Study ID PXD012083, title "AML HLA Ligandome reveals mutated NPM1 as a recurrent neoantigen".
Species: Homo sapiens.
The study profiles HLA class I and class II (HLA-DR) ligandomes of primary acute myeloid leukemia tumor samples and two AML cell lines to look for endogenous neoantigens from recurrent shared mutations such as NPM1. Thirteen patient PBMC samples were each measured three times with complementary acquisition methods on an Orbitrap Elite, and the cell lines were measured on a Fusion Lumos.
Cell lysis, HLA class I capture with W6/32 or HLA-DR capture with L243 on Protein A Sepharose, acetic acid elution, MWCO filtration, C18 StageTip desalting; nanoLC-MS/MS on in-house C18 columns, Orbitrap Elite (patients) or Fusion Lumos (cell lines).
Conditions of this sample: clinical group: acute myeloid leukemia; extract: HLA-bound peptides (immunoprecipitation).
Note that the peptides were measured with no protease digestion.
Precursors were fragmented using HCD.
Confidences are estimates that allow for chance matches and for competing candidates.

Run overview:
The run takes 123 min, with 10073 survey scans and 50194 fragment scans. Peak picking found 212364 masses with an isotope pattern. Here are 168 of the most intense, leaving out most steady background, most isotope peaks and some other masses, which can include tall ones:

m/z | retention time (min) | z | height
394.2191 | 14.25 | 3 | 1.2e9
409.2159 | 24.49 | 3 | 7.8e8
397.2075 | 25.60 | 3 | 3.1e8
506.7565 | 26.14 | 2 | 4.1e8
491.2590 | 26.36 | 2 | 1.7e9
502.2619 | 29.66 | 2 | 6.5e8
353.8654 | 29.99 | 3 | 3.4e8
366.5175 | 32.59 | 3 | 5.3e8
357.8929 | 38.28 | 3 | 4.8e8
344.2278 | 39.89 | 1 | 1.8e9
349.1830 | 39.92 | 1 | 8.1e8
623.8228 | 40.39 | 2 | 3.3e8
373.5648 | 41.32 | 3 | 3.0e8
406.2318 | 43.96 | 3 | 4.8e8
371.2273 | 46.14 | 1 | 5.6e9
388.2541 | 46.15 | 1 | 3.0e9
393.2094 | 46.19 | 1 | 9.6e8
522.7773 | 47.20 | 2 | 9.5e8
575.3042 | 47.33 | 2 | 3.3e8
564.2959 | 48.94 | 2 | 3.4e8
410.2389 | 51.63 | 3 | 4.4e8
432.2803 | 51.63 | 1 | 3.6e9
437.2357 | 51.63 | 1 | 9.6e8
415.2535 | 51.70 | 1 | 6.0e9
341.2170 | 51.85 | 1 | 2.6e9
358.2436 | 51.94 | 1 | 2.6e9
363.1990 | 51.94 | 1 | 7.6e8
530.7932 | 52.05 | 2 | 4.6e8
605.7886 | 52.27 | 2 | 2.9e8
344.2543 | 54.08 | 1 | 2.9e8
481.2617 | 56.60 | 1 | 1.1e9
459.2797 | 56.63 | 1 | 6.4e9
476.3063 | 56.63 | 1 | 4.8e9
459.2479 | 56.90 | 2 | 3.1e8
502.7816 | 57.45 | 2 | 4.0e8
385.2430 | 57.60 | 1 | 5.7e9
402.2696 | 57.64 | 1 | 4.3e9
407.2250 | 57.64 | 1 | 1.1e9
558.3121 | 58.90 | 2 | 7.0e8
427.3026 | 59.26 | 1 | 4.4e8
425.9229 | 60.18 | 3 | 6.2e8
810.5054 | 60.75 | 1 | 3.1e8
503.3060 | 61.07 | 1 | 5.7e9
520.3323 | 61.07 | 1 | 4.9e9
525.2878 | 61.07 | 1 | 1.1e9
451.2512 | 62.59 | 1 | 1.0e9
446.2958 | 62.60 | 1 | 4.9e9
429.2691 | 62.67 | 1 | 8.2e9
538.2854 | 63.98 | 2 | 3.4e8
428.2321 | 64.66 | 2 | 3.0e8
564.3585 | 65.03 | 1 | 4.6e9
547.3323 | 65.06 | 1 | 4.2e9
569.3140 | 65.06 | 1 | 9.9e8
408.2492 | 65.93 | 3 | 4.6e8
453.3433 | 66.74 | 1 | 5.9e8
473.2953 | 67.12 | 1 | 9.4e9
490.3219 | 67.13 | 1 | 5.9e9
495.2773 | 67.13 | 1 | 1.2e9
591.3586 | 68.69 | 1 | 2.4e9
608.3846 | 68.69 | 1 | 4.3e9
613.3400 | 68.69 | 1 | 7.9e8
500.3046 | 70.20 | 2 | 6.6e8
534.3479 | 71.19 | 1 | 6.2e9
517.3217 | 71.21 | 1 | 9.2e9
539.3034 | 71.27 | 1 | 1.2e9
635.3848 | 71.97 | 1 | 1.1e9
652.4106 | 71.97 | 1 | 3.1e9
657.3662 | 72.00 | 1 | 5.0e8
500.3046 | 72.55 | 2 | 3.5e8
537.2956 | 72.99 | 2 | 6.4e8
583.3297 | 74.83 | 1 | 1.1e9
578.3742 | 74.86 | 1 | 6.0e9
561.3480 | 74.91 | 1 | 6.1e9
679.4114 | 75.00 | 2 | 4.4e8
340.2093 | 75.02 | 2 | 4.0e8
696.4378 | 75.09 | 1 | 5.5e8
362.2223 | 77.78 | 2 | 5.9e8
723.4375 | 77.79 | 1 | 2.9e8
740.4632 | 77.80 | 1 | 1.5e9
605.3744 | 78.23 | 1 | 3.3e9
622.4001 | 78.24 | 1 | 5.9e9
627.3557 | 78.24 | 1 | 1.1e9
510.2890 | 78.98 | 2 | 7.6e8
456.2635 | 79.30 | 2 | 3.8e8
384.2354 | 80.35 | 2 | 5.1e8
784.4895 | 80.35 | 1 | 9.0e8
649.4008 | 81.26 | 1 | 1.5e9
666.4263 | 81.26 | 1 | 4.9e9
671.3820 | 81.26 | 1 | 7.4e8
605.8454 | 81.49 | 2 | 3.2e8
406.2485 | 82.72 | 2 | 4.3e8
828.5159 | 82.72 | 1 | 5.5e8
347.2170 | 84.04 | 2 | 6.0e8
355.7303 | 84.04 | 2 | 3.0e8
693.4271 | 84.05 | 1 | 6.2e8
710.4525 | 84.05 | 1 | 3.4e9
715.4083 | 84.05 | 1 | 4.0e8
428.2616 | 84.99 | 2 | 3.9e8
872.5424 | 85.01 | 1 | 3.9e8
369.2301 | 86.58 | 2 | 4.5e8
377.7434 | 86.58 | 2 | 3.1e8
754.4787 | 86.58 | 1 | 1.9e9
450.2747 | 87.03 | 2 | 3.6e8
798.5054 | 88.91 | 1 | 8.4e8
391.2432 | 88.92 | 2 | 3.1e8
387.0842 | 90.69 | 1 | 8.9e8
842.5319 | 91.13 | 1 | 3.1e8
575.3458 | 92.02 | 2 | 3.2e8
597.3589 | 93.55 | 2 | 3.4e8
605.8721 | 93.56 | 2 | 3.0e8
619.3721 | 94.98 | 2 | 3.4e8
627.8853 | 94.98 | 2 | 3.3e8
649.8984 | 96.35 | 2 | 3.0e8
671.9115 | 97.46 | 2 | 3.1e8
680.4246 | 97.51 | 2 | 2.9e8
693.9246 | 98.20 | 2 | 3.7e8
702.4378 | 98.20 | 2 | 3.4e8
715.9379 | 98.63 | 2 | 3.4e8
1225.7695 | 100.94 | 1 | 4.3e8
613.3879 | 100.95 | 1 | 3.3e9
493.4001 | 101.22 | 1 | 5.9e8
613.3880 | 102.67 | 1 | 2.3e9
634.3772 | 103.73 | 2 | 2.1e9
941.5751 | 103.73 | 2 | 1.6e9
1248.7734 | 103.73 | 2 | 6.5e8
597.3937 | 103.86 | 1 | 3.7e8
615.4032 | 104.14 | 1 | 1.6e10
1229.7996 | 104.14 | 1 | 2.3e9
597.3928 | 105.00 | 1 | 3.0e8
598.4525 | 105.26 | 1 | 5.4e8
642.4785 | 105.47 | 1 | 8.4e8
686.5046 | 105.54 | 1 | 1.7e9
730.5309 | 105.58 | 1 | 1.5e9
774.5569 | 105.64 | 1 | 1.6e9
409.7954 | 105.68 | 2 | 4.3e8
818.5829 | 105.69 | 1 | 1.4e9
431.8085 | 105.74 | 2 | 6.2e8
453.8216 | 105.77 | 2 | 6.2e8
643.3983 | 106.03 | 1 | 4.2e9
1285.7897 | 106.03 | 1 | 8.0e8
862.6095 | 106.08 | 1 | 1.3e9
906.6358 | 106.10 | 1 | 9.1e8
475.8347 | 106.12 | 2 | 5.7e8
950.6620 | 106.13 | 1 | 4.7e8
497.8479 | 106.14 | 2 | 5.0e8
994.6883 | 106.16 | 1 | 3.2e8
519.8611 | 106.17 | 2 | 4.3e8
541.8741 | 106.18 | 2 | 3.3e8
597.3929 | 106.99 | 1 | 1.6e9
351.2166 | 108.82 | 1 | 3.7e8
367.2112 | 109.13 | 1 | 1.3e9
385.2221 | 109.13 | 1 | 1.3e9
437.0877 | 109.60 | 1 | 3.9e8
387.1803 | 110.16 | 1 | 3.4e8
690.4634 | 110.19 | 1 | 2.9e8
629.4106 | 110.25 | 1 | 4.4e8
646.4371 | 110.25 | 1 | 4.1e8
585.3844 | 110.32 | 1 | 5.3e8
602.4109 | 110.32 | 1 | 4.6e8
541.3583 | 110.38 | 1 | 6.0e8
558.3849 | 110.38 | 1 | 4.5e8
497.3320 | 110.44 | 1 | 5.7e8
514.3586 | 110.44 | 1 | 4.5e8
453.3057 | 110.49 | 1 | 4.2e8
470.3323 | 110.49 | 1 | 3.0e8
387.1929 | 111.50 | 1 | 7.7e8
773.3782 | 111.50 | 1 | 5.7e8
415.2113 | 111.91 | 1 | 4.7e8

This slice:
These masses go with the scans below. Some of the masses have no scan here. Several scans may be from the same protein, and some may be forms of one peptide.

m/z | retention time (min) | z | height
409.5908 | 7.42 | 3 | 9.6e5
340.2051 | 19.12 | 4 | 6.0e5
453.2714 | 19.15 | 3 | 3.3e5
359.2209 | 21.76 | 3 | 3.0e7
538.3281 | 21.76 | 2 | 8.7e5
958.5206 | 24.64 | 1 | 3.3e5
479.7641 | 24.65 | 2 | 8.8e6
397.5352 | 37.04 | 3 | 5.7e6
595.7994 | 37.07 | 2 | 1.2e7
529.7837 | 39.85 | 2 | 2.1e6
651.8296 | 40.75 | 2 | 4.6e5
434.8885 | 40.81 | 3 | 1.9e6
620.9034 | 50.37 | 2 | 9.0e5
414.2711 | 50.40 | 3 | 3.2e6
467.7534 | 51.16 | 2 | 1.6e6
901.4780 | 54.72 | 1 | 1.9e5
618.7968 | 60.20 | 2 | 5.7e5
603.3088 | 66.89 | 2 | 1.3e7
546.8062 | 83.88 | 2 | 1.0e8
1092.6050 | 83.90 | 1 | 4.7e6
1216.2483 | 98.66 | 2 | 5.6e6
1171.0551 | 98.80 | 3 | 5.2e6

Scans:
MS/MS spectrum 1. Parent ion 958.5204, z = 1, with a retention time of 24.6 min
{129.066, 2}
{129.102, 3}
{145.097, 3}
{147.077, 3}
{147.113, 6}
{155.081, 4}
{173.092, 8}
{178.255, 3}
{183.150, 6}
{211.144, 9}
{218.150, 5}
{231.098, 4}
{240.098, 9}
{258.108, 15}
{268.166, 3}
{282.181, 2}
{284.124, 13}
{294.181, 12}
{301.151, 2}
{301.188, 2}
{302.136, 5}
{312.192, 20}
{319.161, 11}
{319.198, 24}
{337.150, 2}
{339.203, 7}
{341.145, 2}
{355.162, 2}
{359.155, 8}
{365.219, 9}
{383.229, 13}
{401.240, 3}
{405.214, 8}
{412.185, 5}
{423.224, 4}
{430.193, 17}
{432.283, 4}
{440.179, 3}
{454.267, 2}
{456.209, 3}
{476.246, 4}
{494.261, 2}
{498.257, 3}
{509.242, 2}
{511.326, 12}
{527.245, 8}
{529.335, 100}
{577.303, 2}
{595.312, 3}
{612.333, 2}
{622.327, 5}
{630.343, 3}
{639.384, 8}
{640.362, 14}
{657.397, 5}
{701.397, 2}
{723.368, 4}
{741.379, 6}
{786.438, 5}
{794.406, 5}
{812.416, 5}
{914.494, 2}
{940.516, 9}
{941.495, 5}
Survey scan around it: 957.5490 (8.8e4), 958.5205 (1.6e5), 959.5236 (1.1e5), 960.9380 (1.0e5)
Best match: ATEQPLTAK
Assignment confidence: very high, 99%
Other candidates: none
Identified fragments:
y1-18: 129.102
a2: 145.097
y1: 147.113
b2: 173.092
int(PL-28): 183.150
int(PL): 211.144
y2: 218.150
int(TE): 231.098
int(EQ-18): 240.098
int(EQ): 258.108
int(PLT-18): 294.181
y3-18: 301.188
b3: 302.136
int(PLT): 312.192
y3: 319.198
int(EQP-18): 337.150
int(QPL): 339.203
int(TEQ-18): 341.145
int(EQP): 355.162
int(TEQ): 359.155
int(PLTA): 383.229
b4-18: 412.185
b4: 430.193
y4: 432.283
int(TEQP): 456.209
b5-18: 509.242
y5-18: 511.326
b5: 527.245
y5: 529.335
b6-18: 622.327
y6-18: 639.384
y6-17: 640.362
y6: 657.397
b7-18: 723.368
b7: 741.379
y7: 786.438
b8-18: 794.406
b8: 812.416
parent-18: 940.516
parent-17: 941.495

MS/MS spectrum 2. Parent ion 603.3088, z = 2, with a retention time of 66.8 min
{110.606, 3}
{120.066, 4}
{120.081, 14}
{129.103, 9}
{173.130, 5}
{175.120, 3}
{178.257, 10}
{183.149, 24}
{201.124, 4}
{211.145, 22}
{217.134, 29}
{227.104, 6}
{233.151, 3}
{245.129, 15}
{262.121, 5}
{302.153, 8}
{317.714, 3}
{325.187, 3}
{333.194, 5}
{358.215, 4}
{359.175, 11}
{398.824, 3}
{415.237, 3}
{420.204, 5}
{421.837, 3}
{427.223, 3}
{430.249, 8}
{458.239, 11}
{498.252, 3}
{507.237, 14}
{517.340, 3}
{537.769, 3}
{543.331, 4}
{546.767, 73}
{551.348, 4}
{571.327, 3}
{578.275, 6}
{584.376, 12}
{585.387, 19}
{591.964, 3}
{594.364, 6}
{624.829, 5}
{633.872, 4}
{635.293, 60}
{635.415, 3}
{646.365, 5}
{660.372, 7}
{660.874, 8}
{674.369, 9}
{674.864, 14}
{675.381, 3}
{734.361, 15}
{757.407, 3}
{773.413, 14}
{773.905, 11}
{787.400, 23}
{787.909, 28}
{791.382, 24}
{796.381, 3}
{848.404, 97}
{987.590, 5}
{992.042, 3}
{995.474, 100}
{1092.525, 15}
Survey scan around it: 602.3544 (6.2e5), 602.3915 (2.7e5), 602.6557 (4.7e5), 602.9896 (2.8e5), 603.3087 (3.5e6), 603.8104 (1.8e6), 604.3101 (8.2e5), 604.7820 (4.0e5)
Best match: LPFGGVGASGMGR
Assignment confidence: very high, 99%
Other candidates: none
Identified fragments:
imm F: 120.081
y1: 175.120
a2: 183.149
b2: 211.145
int(PF-28): 217.134
int(PF): 245.129
int(FGG): 262.121
int(PFG): 302.153
b3: 358.215
y8-17^2: 359.175
b4: 415.237
y4: 420.204
int(PFGGV): 458.239
y5: 507.237
y12-18^2: 537.769
a6: 543.331
y12^2: 546.767
b6: 571.327
y6: 578.275
y7: 635.293
y8: 734.361
y9: 791.382
y10: 848.404
y11: 995.474
y12: 1092.525

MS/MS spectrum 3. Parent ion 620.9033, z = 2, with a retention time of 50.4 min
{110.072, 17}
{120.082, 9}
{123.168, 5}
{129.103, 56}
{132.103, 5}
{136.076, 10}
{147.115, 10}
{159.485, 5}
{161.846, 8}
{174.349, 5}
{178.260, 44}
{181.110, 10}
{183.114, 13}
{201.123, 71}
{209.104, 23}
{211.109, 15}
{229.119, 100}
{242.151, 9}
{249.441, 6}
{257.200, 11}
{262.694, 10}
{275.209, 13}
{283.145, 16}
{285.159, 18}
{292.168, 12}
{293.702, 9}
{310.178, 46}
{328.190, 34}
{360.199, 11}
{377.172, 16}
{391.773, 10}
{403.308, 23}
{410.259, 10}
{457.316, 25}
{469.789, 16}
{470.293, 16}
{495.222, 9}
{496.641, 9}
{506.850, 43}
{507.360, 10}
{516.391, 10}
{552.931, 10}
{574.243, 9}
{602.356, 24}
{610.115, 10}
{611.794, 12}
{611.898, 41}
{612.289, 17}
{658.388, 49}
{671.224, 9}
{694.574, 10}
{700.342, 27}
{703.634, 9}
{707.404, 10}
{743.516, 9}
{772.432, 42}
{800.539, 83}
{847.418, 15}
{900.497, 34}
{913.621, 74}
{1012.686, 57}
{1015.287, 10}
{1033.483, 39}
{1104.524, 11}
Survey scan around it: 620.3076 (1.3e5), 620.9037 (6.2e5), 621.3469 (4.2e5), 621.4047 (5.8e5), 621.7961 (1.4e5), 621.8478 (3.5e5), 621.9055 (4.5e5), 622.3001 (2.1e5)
Best match: EVVLGNIIKKK
Assignment confidence: very high, 99%
Other candidates: none
Identified fragments:
y1-18: 129.103
y1: 147.115
a2: 201.123
b2-18: 211.109
b2: 229.119
y2-18: 257.200
y2: 275.209
int(LGN): 285.159
b3-18: 310.178
b3: 328.190
y3: 403.308
y8^2: 457.316
y9^2: 506.850
y4: 516.391
parent-18^2: 611.898
b7-18: 707.404
y6: 743.516
y7: 800.539
y8: 913.621
y9: 1012.686

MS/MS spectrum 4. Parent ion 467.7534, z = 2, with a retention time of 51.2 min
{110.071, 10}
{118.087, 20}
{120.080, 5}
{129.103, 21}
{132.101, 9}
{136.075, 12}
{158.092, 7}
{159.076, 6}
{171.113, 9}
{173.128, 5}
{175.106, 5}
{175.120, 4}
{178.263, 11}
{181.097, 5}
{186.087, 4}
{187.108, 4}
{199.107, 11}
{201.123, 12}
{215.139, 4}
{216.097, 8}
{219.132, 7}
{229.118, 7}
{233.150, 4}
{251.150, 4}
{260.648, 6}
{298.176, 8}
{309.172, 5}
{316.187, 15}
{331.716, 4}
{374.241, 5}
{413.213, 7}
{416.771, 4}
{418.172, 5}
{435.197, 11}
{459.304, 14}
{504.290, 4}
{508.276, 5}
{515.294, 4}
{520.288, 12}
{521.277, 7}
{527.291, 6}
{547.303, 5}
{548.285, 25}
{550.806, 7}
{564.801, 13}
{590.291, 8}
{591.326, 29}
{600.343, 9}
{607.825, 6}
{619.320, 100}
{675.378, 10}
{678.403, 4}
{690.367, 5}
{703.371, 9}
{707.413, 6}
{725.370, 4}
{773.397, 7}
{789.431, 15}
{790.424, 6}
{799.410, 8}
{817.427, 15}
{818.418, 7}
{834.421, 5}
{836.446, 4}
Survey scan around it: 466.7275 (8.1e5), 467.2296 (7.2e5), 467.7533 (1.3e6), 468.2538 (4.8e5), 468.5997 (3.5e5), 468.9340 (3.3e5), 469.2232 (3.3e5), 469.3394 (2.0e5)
Best match: DRYIAPTV
Assignment confidence: high, 85%
Other candidates: none
Identified fragments:
y1: 118.087
imm Y: 136.075
y2-18: 201.123
y2: 219.132
y3-18: 298.176
y3: 316.187
b3-17: 418.172
b3: 435.197
int(RYIA): 504.290
a4: 520.288
b4: 548.285
a5: 591.326
b5: 619.320
a7: 789.431
b7-18: 799.410
b7: 817.427

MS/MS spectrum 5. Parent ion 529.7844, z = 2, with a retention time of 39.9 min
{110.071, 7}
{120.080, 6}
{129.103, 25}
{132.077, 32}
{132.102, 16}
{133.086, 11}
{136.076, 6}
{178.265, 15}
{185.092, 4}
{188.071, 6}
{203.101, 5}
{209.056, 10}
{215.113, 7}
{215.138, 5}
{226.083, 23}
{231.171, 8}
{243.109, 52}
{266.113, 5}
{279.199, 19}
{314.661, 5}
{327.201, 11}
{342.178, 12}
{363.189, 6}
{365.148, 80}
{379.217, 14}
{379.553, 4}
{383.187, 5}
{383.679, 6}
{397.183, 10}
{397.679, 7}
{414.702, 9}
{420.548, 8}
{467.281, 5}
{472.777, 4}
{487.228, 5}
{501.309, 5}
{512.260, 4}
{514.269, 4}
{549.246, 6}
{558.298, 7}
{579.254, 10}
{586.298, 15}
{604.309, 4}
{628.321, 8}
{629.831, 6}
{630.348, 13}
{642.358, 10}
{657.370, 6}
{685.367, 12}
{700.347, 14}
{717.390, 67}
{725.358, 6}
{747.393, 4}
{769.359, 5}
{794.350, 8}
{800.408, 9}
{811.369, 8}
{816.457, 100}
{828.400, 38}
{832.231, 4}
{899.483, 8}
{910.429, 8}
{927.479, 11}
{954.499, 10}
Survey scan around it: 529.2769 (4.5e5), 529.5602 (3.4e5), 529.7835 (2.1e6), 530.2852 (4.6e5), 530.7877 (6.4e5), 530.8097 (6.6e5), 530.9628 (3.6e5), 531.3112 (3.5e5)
Best match: NQVSRDQVL
Assignment confidence: very high, 99%
Other candidates: none
Identified fragments:
y1: 132.102
a2: 215.113
b2-17: 226.083
y2: 231.171
b2: 243.109
b3: 342.178
b7^2: 414.702
int(SRDQ): 487.228
y6: 717.390
b7-17: 811.369
y7: 816.457
b7: 828.400

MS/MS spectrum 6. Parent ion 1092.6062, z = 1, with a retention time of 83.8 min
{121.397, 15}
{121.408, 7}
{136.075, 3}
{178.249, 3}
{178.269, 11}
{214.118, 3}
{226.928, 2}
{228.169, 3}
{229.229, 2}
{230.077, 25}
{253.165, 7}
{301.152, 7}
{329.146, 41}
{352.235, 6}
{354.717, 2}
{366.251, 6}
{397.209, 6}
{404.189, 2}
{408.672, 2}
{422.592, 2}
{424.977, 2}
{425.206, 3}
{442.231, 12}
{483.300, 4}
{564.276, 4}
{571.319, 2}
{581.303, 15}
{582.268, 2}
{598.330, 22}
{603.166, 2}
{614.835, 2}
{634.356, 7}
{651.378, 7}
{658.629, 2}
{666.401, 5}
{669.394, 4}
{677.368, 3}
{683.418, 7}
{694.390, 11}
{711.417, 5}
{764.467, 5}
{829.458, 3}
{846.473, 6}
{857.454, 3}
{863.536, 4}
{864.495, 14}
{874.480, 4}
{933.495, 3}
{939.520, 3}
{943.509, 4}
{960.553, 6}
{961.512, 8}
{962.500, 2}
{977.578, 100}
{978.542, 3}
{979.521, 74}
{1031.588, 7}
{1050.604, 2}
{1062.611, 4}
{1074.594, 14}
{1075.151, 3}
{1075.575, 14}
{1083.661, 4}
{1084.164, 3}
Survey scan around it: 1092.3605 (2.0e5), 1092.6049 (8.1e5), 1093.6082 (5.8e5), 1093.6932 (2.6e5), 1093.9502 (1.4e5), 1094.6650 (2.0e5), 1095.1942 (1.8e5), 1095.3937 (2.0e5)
Best match: DNVIRIYSL
Assignment confidence: very high, 99%
Other candidates: none
Identified fragments:
imm Y: 136.075
int(NV): 214.118
b2: 230.077
a3: 301.152
b3: 329.146
b4-17: 425.206
b4: 442.231
b5-17: 581.303
b5: 598.330
y5-17: 634.356
y5: 651.378
a6: 683.418
b6-17: 694.390
b6: 711.417
y6: 764.467
b7-17: 857.454
y7: 863.536
b7: 874.480
b8-18: 943.509
y8-17: 960.553
b8: 961.512
y8: 977.578
parent-18: 1074.594
parent-17: 1075.575

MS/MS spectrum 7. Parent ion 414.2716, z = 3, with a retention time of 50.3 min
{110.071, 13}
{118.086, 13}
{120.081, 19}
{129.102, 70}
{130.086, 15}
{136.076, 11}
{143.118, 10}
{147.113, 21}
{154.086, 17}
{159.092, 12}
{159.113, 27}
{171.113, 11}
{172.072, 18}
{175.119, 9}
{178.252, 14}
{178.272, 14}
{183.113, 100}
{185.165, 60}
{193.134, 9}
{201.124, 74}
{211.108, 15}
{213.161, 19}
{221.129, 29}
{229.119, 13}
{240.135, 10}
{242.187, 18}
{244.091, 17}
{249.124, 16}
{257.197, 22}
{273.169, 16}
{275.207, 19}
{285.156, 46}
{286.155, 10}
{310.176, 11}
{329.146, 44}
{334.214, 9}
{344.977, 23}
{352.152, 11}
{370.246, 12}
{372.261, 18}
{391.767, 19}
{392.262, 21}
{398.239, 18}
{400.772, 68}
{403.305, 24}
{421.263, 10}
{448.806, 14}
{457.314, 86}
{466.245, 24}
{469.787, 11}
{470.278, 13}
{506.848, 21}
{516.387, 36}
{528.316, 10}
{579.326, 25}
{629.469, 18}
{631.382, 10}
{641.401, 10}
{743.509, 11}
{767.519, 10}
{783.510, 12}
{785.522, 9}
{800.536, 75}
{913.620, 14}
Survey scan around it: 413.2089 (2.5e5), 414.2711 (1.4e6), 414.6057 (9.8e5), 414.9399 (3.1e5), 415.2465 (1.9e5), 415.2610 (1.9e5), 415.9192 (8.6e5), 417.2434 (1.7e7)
The same neutral mass as scan 3, at another charge and at about the same time. Recurring here: scan 3's y2, y3, y4, y6, y7, y8, y8^2 and y9^2.
Best match: EVVLGNIIKKK
Assignment confidence: very high, 99%
Other candidates: none
Identified fragments:
y1-18: 129.102
y1-17: 130.086
y1: 147.113
a2: 201.124
b2-18: 211.108
b2: 229.119
y2-18: 257.197
y2: 275.207
int(LGN): 285.156
b3-18: 310.176
y6^2: 372.261
y7-17^2: 392.262
int(LGNI): 398.239
y7^2: 400.772
y3: 403.305
y8^2: 457.314
y9^2: 506.848
y4: 516.387
y5: 629.469
y6: 743.509
y7-17: 783.510
y7: 800.536
y8: 913.620

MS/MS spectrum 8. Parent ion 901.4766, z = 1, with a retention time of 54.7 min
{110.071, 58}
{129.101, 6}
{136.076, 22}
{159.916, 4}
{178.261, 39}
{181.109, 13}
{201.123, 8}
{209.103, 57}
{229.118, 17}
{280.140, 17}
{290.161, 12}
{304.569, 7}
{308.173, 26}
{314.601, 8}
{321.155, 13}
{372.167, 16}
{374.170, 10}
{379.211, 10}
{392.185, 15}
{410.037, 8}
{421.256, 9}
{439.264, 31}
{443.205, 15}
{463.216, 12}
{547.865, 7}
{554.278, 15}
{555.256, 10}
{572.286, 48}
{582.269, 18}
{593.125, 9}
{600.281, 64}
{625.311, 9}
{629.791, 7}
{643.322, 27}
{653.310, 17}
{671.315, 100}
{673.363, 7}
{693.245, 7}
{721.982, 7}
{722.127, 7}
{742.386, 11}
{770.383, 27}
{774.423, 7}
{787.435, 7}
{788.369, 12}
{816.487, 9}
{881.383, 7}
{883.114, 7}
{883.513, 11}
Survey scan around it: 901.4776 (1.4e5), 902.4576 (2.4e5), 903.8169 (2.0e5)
Best match: EVYAHAVL
Assignment confidence: very high, 99%
Other candidates: none
Identified fragments:
imm H: 110.071
imm Y: 136.076
int(AH-28): 181.109
a2: 201.123
int(AH): 209.103
b2: 229.118
int(AHA): 280.140
int(HAV): 308.173
int(YAH): 372.167
int(AHAV): 379.211
b3: 392.185
y4-18: 421.256
y4: 439.264
int(YAHA): 443.205
b4: 463.216
a5: 572.286
b5-18: 582.269
b5: 600.281
a6: 643.322
b6-18: 653.310
b6: 671.315
y6: 673.363
a7: 742.386
b7: 770.383

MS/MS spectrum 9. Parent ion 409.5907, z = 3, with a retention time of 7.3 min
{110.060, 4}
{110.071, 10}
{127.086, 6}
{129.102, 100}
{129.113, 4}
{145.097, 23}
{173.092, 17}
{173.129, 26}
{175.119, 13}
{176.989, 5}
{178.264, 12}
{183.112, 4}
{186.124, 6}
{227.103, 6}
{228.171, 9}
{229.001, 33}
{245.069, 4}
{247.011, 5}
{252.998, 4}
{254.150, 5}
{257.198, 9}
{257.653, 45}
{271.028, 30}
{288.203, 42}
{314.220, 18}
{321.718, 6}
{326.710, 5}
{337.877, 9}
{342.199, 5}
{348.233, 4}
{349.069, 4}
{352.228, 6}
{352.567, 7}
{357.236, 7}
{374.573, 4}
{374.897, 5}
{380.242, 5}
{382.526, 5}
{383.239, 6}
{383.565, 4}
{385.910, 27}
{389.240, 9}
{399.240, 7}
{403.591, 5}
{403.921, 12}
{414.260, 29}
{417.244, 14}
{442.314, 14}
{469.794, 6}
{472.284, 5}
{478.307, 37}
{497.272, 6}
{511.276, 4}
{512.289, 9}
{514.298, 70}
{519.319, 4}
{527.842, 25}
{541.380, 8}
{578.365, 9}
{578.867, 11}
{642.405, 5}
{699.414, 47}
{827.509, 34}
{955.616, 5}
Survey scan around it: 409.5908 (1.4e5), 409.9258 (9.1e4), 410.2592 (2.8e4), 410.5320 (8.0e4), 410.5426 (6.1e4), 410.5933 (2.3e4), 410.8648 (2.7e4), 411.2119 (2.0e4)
Best match: ATVKKGKPELR
Assignment confidence: very high, 99%
Other candidates: none
Identified fragments:
imm R: 129.113
a2: 145.097
b2: 173.092
y1: 175.119
int(KG): 186.124
int(PE): 227.103
int(VK): 228.171
b3-18: 254.150
int(KK): 257.198
y4^2: 257.653
y2: 288.203
int(KKG): 314.220
b7-18^2: 348.233
y9^3: 352.228
b7^2: 357.236
y10^3: 385.910
y3-18: 399.240
parent-18^3: 403.591
parent-17^3: 403.921
y7^2: 414.260
y3: 417.244
int(KKGK): 442.314
y8-17^2: 469.794
y8^2: 478.307
y4-17: 497.272
y4: 514.298
y9^2: 527.842
y10^2: 578.365
y10^2 13C: 578.867
y6: 699.414
y7: 827.509
y8: 955.616

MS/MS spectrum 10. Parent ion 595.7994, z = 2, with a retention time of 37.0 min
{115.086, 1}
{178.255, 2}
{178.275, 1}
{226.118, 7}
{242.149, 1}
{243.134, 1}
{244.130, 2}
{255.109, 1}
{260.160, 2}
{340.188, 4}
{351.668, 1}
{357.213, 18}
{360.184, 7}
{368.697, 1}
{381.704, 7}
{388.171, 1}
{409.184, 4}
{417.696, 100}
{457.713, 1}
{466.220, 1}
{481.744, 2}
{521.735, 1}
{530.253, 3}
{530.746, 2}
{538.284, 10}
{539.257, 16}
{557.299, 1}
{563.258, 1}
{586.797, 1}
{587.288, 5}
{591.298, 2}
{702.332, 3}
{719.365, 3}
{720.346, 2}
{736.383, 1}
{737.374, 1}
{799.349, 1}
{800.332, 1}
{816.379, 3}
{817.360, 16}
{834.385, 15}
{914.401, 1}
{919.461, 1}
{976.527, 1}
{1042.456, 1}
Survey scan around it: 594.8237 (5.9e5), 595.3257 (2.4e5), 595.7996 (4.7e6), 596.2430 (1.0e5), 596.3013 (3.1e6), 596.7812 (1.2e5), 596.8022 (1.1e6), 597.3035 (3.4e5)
Best match: DRYRQDPQL
Assignment confidence: very high, 99%
Other candidates: none
Identified fragments:
int(PQ): 226.118
y2-18: 242.149
y2-17: 243.134
b2-17: 255.109
y2: 260.160
y3-17: 340.188
b5-17^2: 351.668
y3: 357.213
b5^2: 360.184
b6-17^2: 409.184
b6^2: 417.696
b7-17^2: 457.713
b7^2: 466.220
b8-17^2: 521.735
b8^2: 530.253
y8^2: 538.284
int(YRQD): 563.258
parent-18^2: 586.797
parent-17^2: 587.288
b4: 591.298
b5-17: 702.332
b5: 719.365
b6-18: 816.379
b6-17: 817.360
b6: 834.385
b7-17: 914.401
y7: 919.461
b8-17: 1042.456

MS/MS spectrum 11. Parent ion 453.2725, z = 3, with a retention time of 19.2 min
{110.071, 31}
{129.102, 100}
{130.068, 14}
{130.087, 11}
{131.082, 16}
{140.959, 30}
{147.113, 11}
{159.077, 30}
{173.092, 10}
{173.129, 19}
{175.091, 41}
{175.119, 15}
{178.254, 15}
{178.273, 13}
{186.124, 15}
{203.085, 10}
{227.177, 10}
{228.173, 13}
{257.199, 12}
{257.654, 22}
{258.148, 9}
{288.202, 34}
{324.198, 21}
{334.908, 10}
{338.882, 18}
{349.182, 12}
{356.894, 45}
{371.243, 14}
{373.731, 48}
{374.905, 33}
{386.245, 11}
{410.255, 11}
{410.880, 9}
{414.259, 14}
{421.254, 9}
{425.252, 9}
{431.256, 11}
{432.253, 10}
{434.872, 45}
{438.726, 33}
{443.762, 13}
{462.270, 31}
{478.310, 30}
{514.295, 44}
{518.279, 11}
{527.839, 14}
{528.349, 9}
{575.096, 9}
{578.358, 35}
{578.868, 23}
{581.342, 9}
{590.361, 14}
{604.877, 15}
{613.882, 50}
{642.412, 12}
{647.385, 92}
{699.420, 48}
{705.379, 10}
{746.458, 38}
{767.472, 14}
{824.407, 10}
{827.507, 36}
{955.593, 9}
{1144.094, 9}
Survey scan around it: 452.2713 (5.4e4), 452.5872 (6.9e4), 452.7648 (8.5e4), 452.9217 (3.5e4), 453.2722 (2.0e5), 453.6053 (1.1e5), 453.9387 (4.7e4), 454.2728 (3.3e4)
Against scan 9, the neutral mass is about 131.05 Da heavier. The peaks in common include that scan's y4, y4^2, y6, y7, y7^2, y8^2, y9^2 and y10^2.
Best match: MATVKKGKPELR
Assignment confidence: very high, 99%
Other candidates: none
Identified fragments:
a2: 175.091
y1: 175.119
b2: 203.085
y4^2: 257.654
y2: 288.202
y7^2: 414.259
b9-18^2: 462.270
y8^2: 478.310
y4: 514.295
y9^2: 527.839
y10^2: 578.358
y11-18^2: 604.877
y11^2: 613.882
y6: 699.420
y7: 827.507
y8: 955.593

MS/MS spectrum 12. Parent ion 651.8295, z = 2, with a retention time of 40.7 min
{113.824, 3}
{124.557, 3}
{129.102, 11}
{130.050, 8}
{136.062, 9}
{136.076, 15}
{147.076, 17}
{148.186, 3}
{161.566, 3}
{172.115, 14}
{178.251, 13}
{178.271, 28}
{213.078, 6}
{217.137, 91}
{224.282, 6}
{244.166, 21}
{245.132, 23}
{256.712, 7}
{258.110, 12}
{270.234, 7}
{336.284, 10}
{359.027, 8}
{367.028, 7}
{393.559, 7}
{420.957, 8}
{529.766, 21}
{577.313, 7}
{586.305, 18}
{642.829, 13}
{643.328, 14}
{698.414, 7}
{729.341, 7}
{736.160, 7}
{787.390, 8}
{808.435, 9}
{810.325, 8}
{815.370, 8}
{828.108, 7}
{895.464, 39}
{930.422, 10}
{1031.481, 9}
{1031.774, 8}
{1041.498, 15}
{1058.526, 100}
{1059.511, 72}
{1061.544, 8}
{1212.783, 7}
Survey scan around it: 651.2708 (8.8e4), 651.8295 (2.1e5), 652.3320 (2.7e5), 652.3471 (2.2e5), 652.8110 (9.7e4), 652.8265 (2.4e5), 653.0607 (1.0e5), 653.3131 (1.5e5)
Best match: MIYSTRYGSPK
Assignment confidence: very high, 99%
Other candidates: none
Identified fragments:
y1-18: 129.102
imm Y: 136.076
a2: 217.137
y2: 244.166
b2: 245.132
y9^2: 529.766
y10^2: 586.305
parent-18^2: 642.829
parent-18^2 13C: 643.328
y7: 808.435
y8: 895.464
y9: 1058.526

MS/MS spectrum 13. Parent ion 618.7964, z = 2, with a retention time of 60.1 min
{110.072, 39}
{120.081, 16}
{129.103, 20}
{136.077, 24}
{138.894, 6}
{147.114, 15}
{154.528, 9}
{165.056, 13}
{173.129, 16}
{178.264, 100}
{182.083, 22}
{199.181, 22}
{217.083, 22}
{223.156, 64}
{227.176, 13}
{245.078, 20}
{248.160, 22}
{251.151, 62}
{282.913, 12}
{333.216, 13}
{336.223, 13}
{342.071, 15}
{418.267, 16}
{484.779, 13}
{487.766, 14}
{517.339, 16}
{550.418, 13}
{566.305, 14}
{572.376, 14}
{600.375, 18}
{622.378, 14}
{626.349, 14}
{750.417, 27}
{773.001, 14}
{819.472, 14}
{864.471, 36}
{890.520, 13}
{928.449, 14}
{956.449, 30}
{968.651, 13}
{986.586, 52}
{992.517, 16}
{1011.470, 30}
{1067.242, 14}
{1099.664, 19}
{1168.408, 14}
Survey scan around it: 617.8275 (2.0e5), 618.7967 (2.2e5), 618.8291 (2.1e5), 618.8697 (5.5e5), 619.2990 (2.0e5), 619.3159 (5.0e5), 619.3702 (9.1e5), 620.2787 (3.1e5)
Best match: DEQNALREVY
Assignment confidence: very high, 99%
Other candidates: none
Identified fragments:
imm Y: 136.077
y1: 182.083
a2: 217.083
b2: 245.078
y8-18^2: 487.766
y4: 566.305
y6: 750.417
y7: 864.471
a8: 928.449
b8: 956.449
y8: 992.517
Apparently also in the isolation window: HIIENIVAVTK [z=2] - y1 147.114, y2 248.160, b2 251.151, y4 418.267, y5 517.339, b7 819.472, b8 890.520

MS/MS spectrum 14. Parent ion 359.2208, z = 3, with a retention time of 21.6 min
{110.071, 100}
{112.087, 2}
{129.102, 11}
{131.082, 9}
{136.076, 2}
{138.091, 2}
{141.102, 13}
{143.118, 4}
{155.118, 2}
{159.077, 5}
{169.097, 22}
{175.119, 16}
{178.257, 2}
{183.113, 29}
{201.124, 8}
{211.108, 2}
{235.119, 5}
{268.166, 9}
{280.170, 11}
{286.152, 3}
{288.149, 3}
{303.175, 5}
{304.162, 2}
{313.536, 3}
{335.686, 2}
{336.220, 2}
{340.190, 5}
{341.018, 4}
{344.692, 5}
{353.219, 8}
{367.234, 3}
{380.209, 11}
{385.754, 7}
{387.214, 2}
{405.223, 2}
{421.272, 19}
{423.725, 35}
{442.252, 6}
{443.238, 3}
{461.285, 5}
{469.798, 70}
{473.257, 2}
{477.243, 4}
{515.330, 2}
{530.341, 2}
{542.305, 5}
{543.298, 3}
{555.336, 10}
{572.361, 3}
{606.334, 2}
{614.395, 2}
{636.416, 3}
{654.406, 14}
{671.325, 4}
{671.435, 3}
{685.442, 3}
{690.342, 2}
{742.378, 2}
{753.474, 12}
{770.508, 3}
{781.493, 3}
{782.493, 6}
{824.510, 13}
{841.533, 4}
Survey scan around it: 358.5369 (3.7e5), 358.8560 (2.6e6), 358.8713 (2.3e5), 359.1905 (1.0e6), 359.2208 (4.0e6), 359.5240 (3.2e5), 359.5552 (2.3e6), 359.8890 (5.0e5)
Best match: HPAVVIRQR
Assignment confidence: very high, 99%
Other candidates: none
Identified fragments:
imm H: 110.071
imm R-17: 112.087
int(PA-28): 141.102
int(PA): 169.097
y1: 175.119
b2: 235.119
int(PAV): 268.166
y2-17: 286.152
b3-18: 288.149
y2: 303.175
y8^3: 313.536
y5^2: 336.220
parent-18^3: 353.219
int(PAVV): 367.234
y6^2: 385.754
b4-18: 387.214
b4: 405.223
y7^2: 421.272
y3-17: 442.252
y8-17^2: 461.285
y8^2: 469.798
y4-17: 555.336
y4: 572.361
int(PAVVIR): 636.416
y5-17: 654.406
y5: 671.435
y6-17: 753.474
y6: 770.508
y7-17: 824.510
y7: 841.533

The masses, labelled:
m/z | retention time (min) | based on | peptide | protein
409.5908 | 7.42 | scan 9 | ATVKKGKPELR | RPL23
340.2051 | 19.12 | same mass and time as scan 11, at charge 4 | MATVKKGKPELR | RPL23
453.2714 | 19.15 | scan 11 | MATVKKGKPELR | RPL23
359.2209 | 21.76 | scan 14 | HPAVVIRQR | RPL23
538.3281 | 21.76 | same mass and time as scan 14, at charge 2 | HPAVVIRQR | RPL23
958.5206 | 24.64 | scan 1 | ATEQPLTAK | SIL1
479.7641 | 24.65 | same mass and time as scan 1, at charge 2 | ATEQPLTAK | SIL1
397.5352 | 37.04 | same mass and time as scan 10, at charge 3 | DRYRQDPQL | SIL1
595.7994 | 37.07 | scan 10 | DRYRQDPQL | SIL1
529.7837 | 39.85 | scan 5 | NQVSRDQVL | CDC6
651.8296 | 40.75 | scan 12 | MIYSTRYGSPK | KCNAB2
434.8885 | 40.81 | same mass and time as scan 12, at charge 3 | MIYSTRYGSPK | KCNAB2
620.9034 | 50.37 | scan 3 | EVVLGNIIKKK | KCNAB2
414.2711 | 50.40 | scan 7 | EVVLGNIIKKK | KCNAB2
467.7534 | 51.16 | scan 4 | DRYIAPTV | ALDH3B1 (or a close relative)
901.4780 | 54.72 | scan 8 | EVYAHAVL | WEE1 (or a close relative)
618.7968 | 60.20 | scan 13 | DEQNALREVY | WEE1
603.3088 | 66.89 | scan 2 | LPFGGVGASGMGR | ALDH3B1
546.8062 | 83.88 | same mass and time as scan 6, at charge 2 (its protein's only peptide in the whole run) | DNVIRIYSL | NUP88 (rests on one peptide)
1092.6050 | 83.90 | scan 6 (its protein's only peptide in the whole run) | DNVIRIYSL | NUP88 (rests on one peptide)
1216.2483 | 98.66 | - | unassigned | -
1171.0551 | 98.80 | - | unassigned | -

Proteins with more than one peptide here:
- Scans 1 and 10: 2 peptides of Nucleotide exchange factor SIL1 (SIL1, Q9H173). These scans cover residues 278-286 and 410-418 of its 461 residues.
- Scans 2 and 4: 2 peptides of Aldehyde dehydrogenase family 3 member B1 (ALDH3B1, P43353). These scans cover residues 313-320 and 400-412 of its 468 residues. 1 of the peptides could also come from a close relative.
- Scans 3, 7 and 12: 2 peptides of Voltage-gated potassium channel subunit beta-2 (KCNAB2, Q13303). These scans cover residues 23-33 and 96-106 of its 367 residues.
- Scans 8 and 13: 2 peptides of Wee1-like protein kinase (WEE1, P30291). These scans cover residues 339-353 of its 646 residues. 1 of the peptides could also come from a close relative.
- Scans 9, 11 and 14: 3 peptides of Large ribosomal subunit protein uL14 (RPL23, P62829). These scans cover residues 62-73 and 77-85 of its 140 residues.